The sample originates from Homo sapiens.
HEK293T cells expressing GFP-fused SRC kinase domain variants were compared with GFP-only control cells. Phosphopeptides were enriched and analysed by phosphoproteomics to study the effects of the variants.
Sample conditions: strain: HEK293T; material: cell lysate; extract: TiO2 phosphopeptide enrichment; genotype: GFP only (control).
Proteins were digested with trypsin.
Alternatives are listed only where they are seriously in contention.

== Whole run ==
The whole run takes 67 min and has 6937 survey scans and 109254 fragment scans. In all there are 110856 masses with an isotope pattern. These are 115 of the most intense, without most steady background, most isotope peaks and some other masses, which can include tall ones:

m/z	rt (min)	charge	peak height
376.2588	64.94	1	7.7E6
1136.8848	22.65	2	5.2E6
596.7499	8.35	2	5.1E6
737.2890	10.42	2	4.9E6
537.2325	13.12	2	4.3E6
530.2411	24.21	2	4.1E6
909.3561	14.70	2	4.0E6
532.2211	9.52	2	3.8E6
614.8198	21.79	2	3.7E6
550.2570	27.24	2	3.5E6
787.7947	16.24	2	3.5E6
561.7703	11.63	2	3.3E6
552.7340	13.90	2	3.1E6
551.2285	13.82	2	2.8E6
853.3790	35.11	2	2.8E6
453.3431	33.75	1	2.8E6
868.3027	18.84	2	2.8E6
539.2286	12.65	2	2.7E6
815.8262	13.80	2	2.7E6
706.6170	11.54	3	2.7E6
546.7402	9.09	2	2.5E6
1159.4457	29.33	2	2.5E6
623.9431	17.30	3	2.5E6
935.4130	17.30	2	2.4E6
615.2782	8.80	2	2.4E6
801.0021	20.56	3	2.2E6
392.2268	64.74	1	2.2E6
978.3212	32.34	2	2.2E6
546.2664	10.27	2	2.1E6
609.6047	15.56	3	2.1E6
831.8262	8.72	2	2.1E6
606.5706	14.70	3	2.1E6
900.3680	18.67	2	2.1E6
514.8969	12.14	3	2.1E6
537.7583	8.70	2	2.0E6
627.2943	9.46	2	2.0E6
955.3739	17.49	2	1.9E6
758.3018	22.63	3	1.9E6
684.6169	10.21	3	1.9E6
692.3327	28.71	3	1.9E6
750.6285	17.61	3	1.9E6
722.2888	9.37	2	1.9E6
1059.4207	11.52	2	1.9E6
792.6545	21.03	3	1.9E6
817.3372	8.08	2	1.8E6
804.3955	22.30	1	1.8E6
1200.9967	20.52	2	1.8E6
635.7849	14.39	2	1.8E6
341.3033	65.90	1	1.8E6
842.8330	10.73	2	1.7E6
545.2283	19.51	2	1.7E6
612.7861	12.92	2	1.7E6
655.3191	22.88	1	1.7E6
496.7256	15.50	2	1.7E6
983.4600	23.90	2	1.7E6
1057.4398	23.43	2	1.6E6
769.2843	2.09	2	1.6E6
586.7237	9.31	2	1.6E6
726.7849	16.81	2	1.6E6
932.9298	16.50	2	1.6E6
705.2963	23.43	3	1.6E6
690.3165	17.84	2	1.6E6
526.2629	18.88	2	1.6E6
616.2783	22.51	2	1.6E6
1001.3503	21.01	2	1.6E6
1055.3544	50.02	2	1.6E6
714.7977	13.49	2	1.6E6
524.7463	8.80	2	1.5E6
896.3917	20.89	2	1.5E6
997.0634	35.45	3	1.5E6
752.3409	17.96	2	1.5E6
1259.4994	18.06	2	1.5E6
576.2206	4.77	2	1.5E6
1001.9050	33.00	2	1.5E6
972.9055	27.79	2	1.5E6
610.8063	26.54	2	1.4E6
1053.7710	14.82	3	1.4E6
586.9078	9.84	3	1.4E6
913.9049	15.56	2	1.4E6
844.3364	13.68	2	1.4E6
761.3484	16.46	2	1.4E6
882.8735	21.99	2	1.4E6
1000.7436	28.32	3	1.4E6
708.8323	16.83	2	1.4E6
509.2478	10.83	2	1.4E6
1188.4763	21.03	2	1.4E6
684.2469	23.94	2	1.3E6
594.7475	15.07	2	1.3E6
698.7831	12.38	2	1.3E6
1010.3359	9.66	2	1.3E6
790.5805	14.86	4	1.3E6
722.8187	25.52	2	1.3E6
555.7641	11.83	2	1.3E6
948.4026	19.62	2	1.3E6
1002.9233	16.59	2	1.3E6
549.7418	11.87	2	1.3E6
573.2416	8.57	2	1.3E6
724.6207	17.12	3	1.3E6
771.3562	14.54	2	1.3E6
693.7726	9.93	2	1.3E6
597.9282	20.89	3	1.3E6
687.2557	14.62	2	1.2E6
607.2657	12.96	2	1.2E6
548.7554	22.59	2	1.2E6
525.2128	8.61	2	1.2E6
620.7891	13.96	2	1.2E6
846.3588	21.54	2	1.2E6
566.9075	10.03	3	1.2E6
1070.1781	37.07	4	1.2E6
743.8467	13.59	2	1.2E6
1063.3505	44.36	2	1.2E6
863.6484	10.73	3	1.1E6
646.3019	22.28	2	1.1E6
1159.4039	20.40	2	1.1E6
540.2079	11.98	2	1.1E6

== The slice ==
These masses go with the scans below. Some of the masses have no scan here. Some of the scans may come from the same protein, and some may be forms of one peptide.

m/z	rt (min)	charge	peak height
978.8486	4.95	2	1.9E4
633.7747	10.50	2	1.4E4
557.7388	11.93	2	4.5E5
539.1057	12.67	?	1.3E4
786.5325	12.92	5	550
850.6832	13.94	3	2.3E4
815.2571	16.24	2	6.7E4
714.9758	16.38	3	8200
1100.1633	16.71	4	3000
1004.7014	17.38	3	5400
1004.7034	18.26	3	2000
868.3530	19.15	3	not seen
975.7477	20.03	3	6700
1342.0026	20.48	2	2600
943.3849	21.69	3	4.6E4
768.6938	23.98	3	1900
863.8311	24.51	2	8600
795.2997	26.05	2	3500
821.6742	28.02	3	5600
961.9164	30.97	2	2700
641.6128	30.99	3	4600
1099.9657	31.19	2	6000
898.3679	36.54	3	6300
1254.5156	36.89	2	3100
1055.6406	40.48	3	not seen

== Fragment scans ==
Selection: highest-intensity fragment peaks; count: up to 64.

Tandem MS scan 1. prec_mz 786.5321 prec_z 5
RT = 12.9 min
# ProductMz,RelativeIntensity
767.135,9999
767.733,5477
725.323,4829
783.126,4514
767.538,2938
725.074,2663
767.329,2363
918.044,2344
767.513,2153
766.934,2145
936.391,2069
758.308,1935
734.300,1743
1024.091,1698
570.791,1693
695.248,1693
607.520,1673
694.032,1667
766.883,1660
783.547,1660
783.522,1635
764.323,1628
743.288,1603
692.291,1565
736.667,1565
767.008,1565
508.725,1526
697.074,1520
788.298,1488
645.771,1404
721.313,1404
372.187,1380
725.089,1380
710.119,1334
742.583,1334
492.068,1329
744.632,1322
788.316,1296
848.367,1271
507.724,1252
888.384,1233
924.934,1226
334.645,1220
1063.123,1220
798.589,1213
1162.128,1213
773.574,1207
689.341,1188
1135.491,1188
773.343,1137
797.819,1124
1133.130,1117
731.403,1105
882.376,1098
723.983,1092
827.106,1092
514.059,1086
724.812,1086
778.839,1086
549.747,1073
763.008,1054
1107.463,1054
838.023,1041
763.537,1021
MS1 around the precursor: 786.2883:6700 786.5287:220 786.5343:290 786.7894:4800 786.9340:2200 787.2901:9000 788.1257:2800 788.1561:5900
Peak annotations: no assignments
Candidate: none found

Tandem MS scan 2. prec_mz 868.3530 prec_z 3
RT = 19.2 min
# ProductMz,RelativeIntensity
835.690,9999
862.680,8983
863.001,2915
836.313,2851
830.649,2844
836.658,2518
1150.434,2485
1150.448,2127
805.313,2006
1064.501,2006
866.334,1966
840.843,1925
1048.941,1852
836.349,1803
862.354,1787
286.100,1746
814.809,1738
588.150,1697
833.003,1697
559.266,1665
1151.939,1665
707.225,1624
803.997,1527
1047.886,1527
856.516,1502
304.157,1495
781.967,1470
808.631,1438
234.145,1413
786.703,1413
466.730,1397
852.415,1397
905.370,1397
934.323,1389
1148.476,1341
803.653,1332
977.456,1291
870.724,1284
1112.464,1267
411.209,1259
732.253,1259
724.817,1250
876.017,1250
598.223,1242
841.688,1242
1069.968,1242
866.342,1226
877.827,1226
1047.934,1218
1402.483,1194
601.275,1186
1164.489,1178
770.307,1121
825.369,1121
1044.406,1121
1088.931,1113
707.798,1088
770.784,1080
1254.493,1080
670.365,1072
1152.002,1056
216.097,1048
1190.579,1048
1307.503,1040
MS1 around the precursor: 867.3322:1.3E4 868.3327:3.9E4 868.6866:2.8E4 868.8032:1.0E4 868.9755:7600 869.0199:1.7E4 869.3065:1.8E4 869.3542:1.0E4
Peak annotations:
mz,ion
304.157,y2 +ER
977.456,y8
1064.501,y9 +S
601.275,y10^2 +H
1047.934,y18^2
1402.483,b12
877.827,b15^2 +HSQ
1150.448,b20^2
411.209,b4-98
835.690,precursor-98^3
862.354,precursor-18^3
862.680,precursor-17^3
Candidate: RGS(ph)QSDEDSC(cam)SLHSQTLSEDER [0.45] or RGSQSDEDSC(cam)S(ph)LHSQTLSEDER [0.15] or RGSQSDEDS(ph)C(cam)SLHSQTLSEDER [0.15] or RGSQS(ph)DEDSC(cam)SLHSQTLSEDER [0.10]
From: BLOC-2 complex member HPS5 (HPS5, Q9UPZ3)

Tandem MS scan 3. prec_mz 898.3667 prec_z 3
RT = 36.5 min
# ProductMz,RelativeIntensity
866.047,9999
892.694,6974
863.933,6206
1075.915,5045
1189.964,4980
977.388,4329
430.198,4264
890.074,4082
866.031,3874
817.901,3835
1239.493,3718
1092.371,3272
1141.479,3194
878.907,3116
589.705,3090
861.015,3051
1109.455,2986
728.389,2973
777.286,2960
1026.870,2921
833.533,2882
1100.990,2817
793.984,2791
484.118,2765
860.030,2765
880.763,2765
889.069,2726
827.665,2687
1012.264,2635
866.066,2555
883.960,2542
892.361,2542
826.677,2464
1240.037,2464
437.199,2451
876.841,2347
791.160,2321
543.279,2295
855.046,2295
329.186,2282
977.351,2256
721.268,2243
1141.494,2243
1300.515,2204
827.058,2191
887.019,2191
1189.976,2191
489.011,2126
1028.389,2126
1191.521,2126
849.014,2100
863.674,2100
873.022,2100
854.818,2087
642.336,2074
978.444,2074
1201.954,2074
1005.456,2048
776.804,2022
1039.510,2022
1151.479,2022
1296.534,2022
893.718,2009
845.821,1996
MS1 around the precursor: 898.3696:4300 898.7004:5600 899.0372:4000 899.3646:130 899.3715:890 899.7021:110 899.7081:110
Peak annotations:
mz,ion
1075.915,y17^2
1189.964,y19^2 +DL
1239.493,y20^2 +V
430.198,b4
543.279,b5 +L
642.336,b6 +V
977.388,y16-98^2
854.818,b14-17^2
1151.479,b20-98^2
892.361,precursor-18^3
892.694,precursor-17^3
Candidate: NTVDLVTTC(cam)HIHS(ph)S(ph)SDDEIDFK [0.25] or NTVDLVTTC(cam)HIHS(ph)SS(ph)DDEIDFK [0.25] or NTVDLVTTC(cam)HIHSS(ph)S(ph)DDEIDFK [0.20]
From: Serine/threonine-protein phosphatase 6 regulatory subunit 3 (PPP6R3, Q5H9R7), if the peptide is right

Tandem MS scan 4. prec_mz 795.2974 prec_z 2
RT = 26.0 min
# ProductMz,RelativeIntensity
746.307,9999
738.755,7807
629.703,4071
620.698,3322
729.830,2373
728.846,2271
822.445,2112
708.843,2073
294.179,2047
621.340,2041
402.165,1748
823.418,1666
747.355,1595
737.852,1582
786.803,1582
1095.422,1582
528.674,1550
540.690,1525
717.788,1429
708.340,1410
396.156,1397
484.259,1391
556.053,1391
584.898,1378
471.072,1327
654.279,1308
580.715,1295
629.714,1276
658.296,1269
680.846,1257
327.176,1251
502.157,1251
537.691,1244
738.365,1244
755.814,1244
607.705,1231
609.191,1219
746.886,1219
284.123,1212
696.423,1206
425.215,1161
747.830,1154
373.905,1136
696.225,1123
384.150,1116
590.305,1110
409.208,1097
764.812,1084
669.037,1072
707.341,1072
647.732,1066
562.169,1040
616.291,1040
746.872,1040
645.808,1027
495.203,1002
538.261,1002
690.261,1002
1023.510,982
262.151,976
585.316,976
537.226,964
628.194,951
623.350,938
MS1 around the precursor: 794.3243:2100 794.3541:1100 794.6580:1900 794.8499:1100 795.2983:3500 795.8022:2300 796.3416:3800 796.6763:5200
Peak annotations:
mz,ion
294.179,y2 +FK
409.208,y3 +D
538.261,y4 +E
738.755,y12^2
1095.422,y9-98
746.307,precursor-98^2
284.123,internal PDA
Candidate: LPDAES(ph)DEDEDFK [0.75]
From: Septin-2 (SEPTIN2, Q15019), if the peptide is right

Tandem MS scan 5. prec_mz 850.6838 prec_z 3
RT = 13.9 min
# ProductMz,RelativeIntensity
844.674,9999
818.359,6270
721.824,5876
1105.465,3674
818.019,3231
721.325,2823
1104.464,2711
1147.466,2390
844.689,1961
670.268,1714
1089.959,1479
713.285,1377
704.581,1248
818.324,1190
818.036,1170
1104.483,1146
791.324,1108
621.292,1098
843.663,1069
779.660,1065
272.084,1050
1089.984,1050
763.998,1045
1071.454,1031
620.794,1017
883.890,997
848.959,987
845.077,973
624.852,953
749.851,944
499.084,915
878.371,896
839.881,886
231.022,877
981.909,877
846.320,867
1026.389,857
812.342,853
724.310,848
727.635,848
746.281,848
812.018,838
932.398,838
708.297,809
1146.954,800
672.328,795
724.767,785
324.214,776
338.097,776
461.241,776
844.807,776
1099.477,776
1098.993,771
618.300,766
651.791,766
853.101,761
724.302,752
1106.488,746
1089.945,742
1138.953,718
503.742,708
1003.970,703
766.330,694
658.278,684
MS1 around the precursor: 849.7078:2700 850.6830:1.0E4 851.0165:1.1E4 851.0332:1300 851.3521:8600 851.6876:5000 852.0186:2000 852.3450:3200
Peak annotations:
mz,ion
503.742,y8^2
766.330,y12^2
1146.954,y19^2
670.268,b6-18
818.019,precursor-98^3
844.674,precursor-18^3
818.359,precursor-98^3+i
Candidate: EQDSEVSEDTKS(ph)EEKETEENK [0.25] or EQDSEVSEDTKSEEKET(ph)EENK [0.15] or EQDSEVSEDT(ph)KSEEKETEENK [0.10]
From: SWI/SNF complex subunit SMARCC1 (SMARCC1, Q92922), if the peptide is right

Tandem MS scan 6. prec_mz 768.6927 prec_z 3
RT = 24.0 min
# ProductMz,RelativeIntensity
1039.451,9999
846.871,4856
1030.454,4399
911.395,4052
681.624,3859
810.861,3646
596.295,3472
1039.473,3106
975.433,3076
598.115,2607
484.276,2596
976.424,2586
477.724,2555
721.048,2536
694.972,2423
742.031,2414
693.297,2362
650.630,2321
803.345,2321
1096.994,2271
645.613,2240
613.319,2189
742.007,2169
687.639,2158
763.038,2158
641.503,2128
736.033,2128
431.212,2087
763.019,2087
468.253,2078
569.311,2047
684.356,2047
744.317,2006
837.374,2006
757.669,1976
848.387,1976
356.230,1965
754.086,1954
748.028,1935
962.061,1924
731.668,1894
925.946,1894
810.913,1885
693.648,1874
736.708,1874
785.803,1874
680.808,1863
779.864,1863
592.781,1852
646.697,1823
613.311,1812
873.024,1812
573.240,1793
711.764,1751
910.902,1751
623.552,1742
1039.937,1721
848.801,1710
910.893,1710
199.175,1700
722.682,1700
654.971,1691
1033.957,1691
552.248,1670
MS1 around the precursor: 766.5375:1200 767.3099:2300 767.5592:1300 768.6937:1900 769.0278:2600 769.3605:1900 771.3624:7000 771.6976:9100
Peak annotations:
mz,ion
468.253,y4
975.433,y8
552.248,y9^2 +Q
680.808,y11^2 +EQ
810.861,y13^2 +LM(ox)
910.902,y15^2 +EA
1039.451,y17^2 +EQ
484.276,b4
613.319,b5 +E
684.356,b6 +A
837.374,y14-18^2
925.946,y16-98^2
1030.454,y17-18^2
596.295,b5-17
736.033,precursor-98^3
763.019,precursor-17^3
Candidate: LLEQEALM(ox)EQQDPKS(ph)PSHK [0.95]
From: Formin-like protein 2 (FMNL2, Q96PY5)

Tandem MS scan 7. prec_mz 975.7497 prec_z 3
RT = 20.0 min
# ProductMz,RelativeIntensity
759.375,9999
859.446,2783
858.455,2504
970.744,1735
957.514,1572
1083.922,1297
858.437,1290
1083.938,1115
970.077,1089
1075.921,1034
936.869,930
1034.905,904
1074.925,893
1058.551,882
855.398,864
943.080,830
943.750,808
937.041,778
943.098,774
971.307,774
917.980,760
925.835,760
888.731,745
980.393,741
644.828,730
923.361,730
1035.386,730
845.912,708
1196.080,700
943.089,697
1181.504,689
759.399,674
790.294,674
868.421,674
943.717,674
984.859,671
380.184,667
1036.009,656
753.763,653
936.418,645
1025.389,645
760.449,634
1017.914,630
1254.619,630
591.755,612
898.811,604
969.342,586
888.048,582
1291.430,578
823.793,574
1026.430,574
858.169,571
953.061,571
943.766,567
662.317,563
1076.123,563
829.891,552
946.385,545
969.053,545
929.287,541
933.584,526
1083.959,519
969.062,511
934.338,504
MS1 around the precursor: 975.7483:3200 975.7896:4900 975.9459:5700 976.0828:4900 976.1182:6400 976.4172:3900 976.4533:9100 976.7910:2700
Peak annotations:
mz,ion
662.317,y6
759.375,y7 +P
380.184,y7^2
858.437,y8 +V
957.514,y9 +V
1058.551,y10 +T
898.811,b17^2
934.338,b18^2 +A
984.859,b19^2 +T
1083.922,b21^2 +VV
753.763,b14-18^2
925.835,b18-17^2
1025.389,b20-18^2
1074.925,b21-18^2
943.080,precursor-98^3
970.077,precursor-17^3
Candidate: S(ph)PS(ph)PGPNHTSNSSNASNATVVPQNSSAR [0.15] or S(ph)PSPGPNHTSNSSNAS(ph)NATVVPQNSSAR [0.05] or SPS(ph)PGPNHTSNSSNAS(ph)NATVVPQNSSAR [0.05]
From: WW domain-containing adapter protein with coiled-coil (WAC, Q9BTA9), if the peptide is right

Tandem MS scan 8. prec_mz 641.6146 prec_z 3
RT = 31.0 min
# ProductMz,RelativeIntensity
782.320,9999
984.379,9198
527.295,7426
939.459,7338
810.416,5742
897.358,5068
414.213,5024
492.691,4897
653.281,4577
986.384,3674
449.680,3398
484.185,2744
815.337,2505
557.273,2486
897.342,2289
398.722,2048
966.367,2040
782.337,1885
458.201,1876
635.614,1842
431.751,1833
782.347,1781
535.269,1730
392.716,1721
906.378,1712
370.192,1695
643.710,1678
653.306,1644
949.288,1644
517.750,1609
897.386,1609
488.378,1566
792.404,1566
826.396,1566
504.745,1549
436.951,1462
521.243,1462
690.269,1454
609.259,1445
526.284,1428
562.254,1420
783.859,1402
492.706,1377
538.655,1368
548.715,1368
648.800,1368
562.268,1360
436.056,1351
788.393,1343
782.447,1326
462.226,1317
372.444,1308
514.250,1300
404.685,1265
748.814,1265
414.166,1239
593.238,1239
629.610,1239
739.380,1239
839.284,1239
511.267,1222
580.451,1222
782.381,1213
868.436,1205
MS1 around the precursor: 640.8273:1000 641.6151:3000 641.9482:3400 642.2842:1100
Peak annotations:
mz,ion
653.281,y5
782.320,y6 +E
897.342,y7 +D
984.379,y8 +S
492.691,y8^2
414.213,b3 +IYH
527.295,b4 +L
739.380,b6 +PD
370.192,b6^2
810.416,b7 +A
939.459,b8 +E
815.337,b14^2
966.367,y8-18
484.185,y8-17^2
690.269,y12-17^2
792.404,b7-18
504.745,b9-18^2
562.254,b10-18^2
748.814,b13-18^2
635.614,precursor-18^3
511.267,internal YHLP
Candidate: IYHLPDAESDEDEDFK [0.99]
From: Septin-2 (SEPTIN2, Q15019)

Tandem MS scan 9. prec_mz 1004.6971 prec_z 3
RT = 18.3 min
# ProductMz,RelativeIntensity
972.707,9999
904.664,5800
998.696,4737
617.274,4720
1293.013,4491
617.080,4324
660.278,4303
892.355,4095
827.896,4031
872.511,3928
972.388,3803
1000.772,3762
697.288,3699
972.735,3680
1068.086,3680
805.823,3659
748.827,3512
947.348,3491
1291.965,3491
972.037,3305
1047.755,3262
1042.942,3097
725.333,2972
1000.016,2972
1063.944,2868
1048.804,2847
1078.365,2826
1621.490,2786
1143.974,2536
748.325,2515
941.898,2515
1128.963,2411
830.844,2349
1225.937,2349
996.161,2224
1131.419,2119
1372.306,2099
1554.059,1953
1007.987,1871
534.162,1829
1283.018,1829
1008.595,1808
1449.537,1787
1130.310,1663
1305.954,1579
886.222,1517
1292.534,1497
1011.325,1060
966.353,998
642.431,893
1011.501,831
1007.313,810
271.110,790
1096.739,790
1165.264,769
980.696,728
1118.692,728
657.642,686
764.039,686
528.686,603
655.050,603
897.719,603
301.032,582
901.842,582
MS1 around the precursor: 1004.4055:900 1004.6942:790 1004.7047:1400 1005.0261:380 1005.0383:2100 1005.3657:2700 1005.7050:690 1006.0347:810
Peak annotations:
mz,ion
617.274,y10^2
697.288,y11^2 +C(cam)
892.355,y15^2
941.898,y16^2 +V
1063.944,y18^2 +ED
1291.965,y21^2 +S(ph)C(cam)E
947.348,y23^3 +EQ
886.222,b7
1130.310,b9 +ED
972.037,precursor-98^3
998.696,precursor-18^3
Candidate: GDEQS(ph)C(cam)EEDVSSDTC(cam)PKEEDTEEEK [0.90]
From: BLOC-2 complex member HPS5 (HPS5, Q9UPZ3)

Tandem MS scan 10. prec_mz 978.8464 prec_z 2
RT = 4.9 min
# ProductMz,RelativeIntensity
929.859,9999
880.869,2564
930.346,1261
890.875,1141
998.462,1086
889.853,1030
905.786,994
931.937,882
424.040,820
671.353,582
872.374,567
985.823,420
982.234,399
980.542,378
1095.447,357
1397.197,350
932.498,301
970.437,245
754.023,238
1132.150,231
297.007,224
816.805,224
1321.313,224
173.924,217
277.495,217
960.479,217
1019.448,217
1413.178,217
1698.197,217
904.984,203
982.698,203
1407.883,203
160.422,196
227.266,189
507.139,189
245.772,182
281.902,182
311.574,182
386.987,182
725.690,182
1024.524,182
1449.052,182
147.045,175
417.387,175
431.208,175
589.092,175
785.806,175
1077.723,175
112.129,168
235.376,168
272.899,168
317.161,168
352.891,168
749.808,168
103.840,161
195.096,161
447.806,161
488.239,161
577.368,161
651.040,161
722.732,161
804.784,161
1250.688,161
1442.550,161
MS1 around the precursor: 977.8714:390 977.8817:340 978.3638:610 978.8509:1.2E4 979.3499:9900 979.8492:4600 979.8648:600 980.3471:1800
Peak annotations: no assignments
Candidate: unassigned

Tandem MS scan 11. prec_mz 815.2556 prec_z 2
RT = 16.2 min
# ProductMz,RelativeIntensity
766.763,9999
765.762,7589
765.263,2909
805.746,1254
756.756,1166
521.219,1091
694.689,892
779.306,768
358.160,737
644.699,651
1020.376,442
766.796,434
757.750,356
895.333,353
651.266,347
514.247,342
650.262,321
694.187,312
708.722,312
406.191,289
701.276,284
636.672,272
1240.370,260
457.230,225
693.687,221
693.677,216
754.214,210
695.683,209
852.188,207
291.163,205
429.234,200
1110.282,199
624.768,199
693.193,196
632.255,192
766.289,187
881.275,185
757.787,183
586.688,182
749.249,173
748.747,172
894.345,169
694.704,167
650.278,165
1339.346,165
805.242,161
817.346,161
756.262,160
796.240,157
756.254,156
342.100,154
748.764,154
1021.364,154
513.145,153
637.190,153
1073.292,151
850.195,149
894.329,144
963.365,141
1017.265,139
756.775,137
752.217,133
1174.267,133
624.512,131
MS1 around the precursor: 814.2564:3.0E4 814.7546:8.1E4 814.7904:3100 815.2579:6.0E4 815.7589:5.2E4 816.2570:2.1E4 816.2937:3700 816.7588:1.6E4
Peak annotations: no assignments
Candidate: none found

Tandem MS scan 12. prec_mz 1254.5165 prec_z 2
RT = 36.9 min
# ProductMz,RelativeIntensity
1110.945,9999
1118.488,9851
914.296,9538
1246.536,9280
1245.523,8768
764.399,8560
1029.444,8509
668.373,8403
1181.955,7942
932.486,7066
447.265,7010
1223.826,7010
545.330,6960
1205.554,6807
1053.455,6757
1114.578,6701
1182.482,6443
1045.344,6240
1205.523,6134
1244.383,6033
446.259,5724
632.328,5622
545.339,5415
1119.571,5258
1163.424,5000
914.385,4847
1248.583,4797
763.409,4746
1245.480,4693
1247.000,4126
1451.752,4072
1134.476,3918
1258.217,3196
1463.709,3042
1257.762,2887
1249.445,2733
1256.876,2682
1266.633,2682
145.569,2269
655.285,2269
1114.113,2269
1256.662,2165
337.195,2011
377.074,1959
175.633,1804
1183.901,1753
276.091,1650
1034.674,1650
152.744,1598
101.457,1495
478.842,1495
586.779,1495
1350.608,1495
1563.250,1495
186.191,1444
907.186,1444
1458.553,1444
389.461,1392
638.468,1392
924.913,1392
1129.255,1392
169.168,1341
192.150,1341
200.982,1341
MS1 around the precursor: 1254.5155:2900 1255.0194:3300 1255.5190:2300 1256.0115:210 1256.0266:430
Peak annotations:
mz,ion
446.259,y4
545.330,y5 +V
763.409,y7 +SM
1119.571,y10 +ENI
1463.709,y13 +SEQ
1045.344,b9
1118.488,y20-18^2
1163.424,b11-98
1244.383,b11-17
1205.523,precursor-98^2
1245.523,precursor-18^2
Candidate: S(ph)SLSNC(cam)NSDSEQENISMVEGLK [0.50] or SSLSNC(cam)NS(ph)DSEQENISMVEGLK [0.20] or SSLS(ph)NC(cam)NSDSEQENISMVEGLK [0.15] or SS(ph)LSNC(cam)NSDSEQENISMVEGLK [0.05]
From: SHC SH2 domain-binding protein 1 (SHCBP1, Q8NEM2)

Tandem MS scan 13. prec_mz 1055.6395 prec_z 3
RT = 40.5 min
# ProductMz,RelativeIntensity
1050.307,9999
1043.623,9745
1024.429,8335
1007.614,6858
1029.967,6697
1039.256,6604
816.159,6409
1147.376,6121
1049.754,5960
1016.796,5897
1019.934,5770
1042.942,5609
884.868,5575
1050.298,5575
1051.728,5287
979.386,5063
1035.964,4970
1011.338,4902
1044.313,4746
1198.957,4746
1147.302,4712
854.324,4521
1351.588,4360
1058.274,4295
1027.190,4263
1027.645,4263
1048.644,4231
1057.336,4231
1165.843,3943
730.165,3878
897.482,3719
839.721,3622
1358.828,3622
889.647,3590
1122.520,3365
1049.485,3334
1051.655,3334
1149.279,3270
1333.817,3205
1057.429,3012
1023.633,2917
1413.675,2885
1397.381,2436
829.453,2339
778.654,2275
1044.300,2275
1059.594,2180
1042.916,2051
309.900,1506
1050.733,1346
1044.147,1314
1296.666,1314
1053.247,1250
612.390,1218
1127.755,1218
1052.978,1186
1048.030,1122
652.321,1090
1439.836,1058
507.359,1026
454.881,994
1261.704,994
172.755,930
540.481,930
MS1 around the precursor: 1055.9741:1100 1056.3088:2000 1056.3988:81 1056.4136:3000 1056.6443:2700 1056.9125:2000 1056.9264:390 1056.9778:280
Peak annotations: no assignments
Candidate: none found

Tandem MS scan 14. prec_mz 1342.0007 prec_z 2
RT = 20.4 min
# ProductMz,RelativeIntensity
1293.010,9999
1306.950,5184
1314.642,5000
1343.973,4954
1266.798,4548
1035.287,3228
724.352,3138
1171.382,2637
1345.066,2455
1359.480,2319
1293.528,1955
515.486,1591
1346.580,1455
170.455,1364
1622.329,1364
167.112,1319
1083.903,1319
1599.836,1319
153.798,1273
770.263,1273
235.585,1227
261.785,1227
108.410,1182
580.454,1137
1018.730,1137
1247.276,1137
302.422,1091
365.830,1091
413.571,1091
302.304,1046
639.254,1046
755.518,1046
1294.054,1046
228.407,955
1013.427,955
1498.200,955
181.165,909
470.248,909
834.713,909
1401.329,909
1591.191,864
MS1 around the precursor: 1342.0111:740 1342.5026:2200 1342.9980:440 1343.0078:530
Peak annotations:
mz,ion
1314.642,y11
1035.287,b8
1083.903,b19-98^2
1293.010,precursor-98^2
Candidate: RGS(ph)QS(ph)DEDSC(cam)SLHSQTLSEDER [0.20] or RGSQS(ph)DEDSC(cam)SLHSQTLS(ph)EDER [0.05]
From: BLOC-2 complex member HPS5 (HPS5, Q9UPZ3), if the peptide is right

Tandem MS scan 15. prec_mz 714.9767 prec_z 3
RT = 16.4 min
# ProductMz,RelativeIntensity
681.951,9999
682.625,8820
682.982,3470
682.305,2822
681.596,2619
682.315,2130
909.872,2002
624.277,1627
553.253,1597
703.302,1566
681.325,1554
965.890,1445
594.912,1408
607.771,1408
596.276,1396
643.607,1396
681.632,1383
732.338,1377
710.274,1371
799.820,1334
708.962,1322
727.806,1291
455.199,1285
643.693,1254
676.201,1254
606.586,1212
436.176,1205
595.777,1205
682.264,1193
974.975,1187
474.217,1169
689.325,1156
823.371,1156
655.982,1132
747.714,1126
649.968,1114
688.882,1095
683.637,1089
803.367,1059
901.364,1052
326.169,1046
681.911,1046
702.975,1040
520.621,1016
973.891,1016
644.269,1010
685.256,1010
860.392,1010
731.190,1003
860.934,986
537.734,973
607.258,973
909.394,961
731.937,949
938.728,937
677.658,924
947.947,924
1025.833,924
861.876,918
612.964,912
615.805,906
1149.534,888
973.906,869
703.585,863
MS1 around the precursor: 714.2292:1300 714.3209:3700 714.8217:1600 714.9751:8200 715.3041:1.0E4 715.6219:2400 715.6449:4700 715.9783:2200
Peak annotations:
mz,ion
606.586,y18^3
973.891,y19^2 +E
681.951,y20^3 +P
326.169,b3 +VPE
595.777,b12^2
624.277,b13^2 +G
607.771,y13-98^2
860.392,y18-98^2
682.315,precursor-98^3
708.962,precursor-18^3
596.276,b12^2+i
Candidate: VPEPPSSHSQGSGPSSGS(ph)PER [0.60] or VPEPPSSHSQGSGPSS(ph)GSPER [0.15] or VPEPPSSHSQGSGPS(ph)SGSPER [0.10]
From: Centrobin (CNTROB, Q8N137)

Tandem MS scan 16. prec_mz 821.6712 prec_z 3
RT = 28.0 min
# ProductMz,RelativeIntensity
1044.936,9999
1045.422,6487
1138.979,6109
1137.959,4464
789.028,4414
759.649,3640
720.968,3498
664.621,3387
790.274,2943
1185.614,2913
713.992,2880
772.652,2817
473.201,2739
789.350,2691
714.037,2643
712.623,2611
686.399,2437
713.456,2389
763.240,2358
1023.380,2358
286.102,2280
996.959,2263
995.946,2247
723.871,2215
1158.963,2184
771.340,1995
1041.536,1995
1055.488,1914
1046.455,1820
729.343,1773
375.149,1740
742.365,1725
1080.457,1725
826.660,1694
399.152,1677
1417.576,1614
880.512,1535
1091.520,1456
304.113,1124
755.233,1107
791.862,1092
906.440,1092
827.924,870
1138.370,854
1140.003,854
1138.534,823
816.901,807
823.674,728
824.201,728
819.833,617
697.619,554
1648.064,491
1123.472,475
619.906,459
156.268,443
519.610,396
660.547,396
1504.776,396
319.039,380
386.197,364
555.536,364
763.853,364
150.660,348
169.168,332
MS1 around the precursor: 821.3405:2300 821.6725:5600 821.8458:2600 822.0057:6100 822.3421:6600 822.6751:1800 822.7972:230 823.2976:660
Peak annotations:
mz,ion
1044.936,y18^2
1080.457,y19^2 +A
1137.959,y20^2 +D
304.113,b3 +TSD
375.149,b4 +A
1023.380,b10
1158.963,b21^2
1041.536,y10-98
729.343,y13-98^2
995.946,y18-98^2
286.102,b3-18
Candidate: TSDAPYDSADDWSEHIS(ph)SSGKK [0.35] or TSDAPYDSADDWSEHISS(ph)SGKK [0.20] or TSDAPYDSADDWSEHISSS(ph)GKK [0.20] or TSDAPYDSADDWS(ph)EHISSSGKK [0.15]
From: WW domain-containing adapter protein with coiled-coil (WAC, Q9BTA9)

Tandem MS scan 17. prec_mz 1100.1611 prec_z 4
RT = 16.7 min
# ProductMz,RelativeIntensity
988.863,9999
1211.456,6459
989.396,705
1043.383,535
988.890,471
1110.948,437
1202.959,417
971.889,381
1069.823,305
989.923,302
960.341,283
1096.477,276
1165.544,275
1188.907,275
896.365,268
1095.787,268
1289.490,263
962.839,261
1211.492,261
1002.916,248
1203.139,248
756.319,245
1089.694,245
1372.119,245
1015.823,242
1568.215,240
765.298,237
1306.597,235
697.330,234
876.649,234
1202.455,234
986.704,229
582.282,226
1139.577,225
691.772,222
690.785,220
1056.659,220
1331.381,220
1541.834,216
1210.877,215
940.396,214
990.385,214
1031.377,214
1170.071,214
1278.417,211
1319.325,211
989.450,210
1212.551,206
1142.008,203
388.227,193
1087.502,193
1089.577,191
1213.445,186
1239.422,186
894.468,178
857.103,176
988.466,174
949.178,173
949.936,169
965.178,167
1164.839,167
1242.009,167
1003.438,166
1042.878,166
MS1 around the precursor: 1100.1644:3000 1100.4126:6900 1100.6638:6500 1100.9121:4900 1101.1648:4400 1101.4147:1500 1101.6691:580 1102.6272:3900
Peak annotations: no assignments
Candidate: no reliable match

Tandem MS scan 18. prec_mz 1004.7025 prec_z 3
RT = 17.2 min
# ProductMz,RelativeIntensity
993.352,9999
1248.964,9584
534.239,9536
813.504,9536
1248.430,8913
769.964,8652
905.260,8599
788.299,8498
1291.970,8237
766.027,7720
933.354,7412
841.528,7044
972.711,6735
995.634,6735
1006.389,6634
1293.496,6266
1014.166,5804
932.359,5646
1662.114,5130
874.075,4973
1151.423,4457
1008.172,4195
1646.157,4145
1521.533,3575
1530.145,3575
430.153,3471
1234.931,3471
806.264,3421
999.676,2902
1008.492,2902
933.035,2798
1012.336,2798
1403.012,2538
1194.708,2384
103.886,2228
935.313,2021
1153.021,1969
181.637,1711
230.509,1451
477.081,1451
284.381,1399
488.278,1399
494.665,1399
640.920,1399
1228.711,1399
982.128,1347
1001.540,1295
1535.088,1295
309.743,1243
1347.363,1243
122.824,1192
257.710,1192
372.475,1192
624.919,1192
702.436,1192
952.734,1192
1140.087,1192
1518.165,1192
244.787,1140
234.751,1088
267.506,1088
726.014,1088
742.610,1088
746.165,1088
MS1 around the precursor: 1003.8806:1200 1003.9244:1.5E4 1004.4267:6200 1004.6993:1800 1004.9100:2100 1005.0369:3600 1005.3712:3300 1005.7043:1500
Peak annotations:
mz,ion
534.239,y4
932.359,y15^2
1248.430,y20^2
1291.970,y21^2 +S
430.153,b4
806.264,b7 +SC(cam)E
935.313,b8 +E
1521.533,b14-98
Candidate: GDEQSC(cam)EEDVSS(ph)DTC(cam)PKEEDTEEEK [0.25] or GDEQSC(cam)EEDVSSDT(ph)C(cam)PKEEDTEEEK [0.25] or GDEQSC(cam)EEDVSSDTC(cam)PKEEDT(ph)EEEK [0.20] or GDEQSC(cam)EEDVS(ph)SDTC(cam)PKEEDTEEEK [0.15]
From: BLOC-2 complex member HPS5 (HPS5, Q9UPZ3)

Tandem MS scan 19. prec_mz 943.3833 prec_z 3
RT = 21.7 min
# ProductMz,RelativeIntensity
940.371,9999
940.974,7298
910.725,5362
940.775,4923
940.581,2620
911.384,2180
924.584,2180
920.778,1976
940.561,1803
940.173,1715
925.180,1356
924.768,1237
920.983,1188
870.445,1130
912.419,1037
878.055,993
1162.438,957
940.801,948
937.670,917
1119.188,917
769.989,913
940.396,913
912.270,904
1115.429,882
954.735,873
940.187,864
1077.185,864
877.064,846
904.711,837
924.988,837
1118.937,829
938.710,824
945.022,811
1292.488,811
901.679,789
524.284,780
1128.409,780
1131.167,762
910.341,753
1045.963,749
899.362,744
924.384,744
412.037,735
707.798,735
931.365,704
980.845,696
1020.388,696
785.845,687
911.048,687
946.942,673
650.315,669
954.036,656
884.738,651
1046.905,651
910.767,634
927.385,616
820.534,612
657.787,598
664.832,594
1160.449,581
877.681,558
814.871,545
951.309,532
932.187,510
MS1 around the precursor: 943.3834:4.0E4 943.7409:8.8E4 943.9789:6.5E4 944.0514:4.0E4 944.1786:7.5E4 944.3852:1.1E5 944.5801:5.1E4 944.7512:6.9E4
Peak annotations: no assignments
Candidate: no reliable match

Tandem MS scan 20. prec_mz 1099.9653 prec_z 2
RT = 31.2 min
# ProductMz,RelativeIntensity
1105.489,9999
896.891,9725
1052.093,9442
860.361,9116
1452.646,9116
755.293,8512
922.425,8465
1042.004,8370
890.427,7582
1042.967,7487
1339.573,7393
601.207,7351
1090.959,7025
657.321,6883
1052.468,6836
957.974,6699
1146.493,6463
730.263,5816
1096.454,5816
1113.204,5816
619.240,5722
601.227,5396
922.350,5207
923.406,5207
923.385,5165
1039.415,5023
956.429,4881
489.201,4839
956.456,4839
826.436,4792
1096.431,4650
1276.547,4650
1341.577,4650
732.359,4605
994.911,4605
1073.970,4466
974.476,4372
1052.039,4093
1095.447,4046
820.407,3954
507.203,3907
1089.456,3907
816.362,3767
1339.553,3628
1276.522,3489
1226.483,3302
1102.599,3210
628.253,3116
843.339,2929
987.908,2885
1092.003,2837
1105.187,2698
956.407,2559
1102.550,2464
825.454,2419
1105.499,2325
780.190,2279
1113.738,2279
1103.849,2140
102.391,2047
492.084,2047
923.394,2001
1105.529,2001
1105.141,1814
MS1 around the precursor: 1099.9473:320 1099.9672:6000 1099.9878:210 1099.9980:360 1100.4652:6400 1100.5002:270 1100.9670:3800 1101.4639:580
Peak annotations:
mz,ion
755.293,y6
923.385,y8 +PA
1095.447,y10 +GD
1226.483,y11 +M
1339.553,y12 +I
1452.646,y13 +I
489.201,b5
860.361,b8 +EEI
1276.547,b12
657.321,y6-98
922.425,y18-98^2
601.207,b6-17
730.263,b7-17
843.339,b8-17
956.429,b9-17
1090.959,precursor-18^2
Candidate: QESSGEEIIMGDPAQS(ph)PESK [0.50] or QESSGEEIIMGDPAQSPES(ph)K [0.35]
From: Zinc finger protein 629 (ZNF629, Q9UEG4)

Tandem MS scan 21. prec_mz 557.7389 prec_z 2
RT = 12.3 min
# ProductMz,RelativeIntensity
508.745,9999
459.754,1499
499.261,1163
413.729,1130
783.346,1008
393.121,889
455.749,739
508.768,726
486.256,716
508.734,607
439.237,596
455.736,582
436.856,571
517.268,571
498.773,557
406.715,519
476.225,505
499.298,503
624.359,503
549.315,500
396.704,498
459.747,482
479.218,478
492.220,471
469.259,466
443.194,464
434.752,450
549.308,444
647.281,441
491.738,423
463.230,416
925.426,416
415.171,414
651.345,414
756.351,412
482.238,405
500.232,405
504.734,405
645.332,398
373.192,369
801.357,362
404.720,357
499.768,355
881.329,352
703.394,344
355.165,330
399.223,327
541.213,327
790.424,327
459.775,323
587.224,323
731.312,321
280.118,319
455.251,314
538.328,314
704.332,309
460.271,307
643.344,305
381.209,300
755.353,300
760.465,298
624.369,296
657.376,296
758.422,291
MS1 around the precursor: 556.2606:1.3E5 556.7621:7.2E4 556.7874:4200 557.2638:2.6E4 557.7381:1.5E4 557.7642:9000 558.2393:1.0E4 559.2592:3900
Peak annotations:
mz,ion
624.369,y6
881.329,b7
393.121,b3-98
587.224,b5-98
783.346,b7-98
508.745,precursor-98^2
Candidate: S(ph)RS(ph)PPPVSK [0.75] or S(ph)RSPPPVS(ph)K [0.05] or SRS(ph)PPPVS(ph)K [0.05]
From: Serine/arginine-rich splicing factor 2 (SRSF2, Q01130)

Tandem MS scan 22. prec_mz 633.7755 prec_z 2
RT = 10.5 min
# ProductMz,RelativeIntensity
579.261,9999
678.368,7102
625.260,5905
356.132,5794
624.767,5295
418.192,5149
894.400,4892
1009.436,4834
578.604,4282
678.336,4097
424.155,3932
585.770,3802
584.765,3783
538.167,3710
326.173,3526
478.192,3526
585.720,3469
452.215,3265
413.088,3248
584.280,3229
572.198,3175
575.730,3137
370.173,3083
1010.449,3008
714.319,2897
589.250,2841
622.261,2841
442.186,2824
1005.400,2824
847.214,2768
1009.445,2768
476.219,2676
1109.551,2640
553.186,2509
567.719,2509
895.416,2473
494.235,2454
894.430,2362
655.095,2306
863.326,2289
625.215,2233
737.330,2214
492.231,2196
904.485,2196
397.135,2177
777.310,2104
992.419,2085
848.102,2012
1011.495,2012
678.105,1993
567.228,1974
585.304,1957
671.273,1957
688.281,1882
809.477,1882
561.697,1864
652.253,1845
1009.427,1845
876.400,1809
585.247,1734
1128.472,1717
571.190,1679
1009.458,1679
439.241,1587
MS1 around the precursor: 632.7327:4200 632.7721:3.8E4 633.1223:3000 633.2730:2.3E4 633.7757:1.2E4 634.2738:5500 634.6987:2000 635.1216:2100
Peak annotations:
mz,ion
492.231,y4
579.261,y5 +S
678.336,y6 +V
894.400,y8 +SE
1009.436,y9 +D
688.281,b6
876.400,y8-18
992.419,y9-17
571.190,b5-18
624.767,precursor-18^2
625.260,precursor-17^2
Candidate: EQDSEVSEDTK [0.99]
From: SWI/SNF complex subunit SMARCC1 (SMARCC1, Q92922)

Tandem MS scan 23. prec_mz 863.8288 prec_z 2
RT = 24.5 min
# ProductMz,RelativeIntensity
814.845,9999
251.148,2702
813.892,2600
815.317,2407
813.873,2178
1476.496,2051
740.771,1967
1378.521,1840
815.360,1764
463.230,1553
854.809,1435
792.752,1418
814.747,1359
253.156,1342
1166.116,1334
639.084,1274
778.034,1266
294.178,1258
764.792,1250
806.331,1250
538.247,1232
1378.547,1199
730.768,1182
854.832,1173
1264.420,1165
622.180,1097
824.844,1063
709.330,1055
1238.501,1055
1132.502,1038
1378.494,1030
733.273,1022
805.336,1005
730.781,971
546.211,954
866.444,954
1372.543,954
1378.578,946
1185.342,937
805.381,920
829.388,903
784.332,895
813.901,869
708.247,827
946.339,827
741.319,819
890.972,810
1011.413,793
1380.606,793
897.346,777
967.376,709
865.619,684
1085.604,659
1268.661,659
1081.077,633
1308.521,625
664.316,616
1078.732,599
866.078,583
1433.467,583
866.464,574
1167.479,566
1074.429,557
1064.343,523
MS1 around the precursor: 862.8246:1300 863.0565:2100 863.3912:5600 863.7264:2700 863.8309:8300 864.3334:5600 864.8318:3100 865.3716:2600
Peak annotations:
mz,ion
294.178,y2 +FK
538.247,y4 +ED
897.346,y7 +DED
1064.343,y8 +S(ph)
1264.420,y10 +AE
1476.496,y12 +PD
251.148,b2 +HL
463.230,b4 +PD
1433.467,b12
1378.521,y12-98
546.211,b10-98^2
814.845,precursor-98^2
854.832,precursor-18^2
Candidate: HLPDAES(ph)DEDEDFK [0.80]
From: Septin-2 (SEPTIN2, Q15019), if the peptide is right

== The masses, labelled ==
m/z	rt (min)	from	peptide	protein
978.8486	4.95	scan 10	unlabelled	-
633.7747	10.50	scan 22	EQDSEVSEDTK	SMARCC1
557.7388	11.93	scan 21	S(ph)RS(ph)PPPVSK (site uncertain)	SRSF2
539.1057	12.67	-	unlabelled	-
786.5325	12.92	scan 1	unlabelled	-
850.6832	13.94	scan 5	EQDSEVSEDTKS(ph)EEKETEENK (only a guess)	SMARCC1, if the peptide is right
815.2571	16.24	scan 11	unlabelled	-
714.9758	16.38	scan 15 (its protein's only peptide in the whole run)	VPEPPSSHSQGSGPSSGS(ph)PER (site uncertain)	CNTROB (rests on one peptide)
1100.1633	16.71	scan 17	unlabelled	-
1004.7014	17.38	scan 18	GDEQSC(cam)EEDVSS(ph)DTC(cam)PKEEDTEEEK (site uncertain)	HPS5
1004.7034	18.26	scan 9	GDEQS(ph)C(cam)EEDVSSDTC(cam)PKEEDTEEEK	HPS5
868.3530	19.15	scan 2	RGS(ph)QSDEDSC(cam)SLHSQTLSEDER (site uncertain)	HPS5
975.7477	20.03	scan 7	S(ph)PS(ph)PGPNHTSNSSNASNATVVPQNSSAR (only a guess)	WAC, if the peptide is right
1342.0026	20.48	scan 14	RGS(ph)QS(ph)DEDSC(cam)SLHSQTLSEDER (only a guess)	HPS5, if the peptide is right
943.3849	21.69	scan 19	unlabelled	-
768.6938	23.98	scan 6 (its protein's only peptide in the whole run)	LLEQEALM(ox)EQQDPKS(ph)PSHK	FMNL2 (rests on one peptide)
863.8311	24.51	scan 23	HLPDAES(ph)DEDEDFK (uncertain)	SEPTIN2, if the peptide is right
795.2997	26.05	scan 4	LPDAES(ph)DEDEDFK (uncertain)	SEPTIN2, if the peptide is right
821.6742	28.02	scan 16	TSDAPYDSADDWSEHIS(ph)SSGKK (site uncertain)	WAC
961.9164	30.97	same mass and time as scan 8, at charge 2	IYHLPDAESDEDEDFK	SEPTIN2
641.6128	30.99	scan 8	IYHLPDAESDEDEDFK	SEPTIN2
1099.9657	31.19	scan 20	QESSGEEIIMGDPAQS(ph)PESK (site uncertain)	ZNF629
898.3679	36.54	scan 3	NTVDLVTTC(cam)HIHS(ph)S(ph)SDDEIDFK (only a guess)	PPP6R3, if the peptide is right
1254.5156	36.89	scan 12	S(ph)SLSNC(cam)NSDSEQENISMVEGLK (site uncertain)	SHCBP1
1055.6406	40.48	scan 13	unlabelled	-

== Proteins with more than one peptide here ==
- Scans 2, 9 and 18: 2 peptides of BLOC-2 complex member HPS5 (HPS5, Q9UPZ3). These scans cover residues 459-480 and 574-598 of its 1129 residues. Scan 14 may belong here too.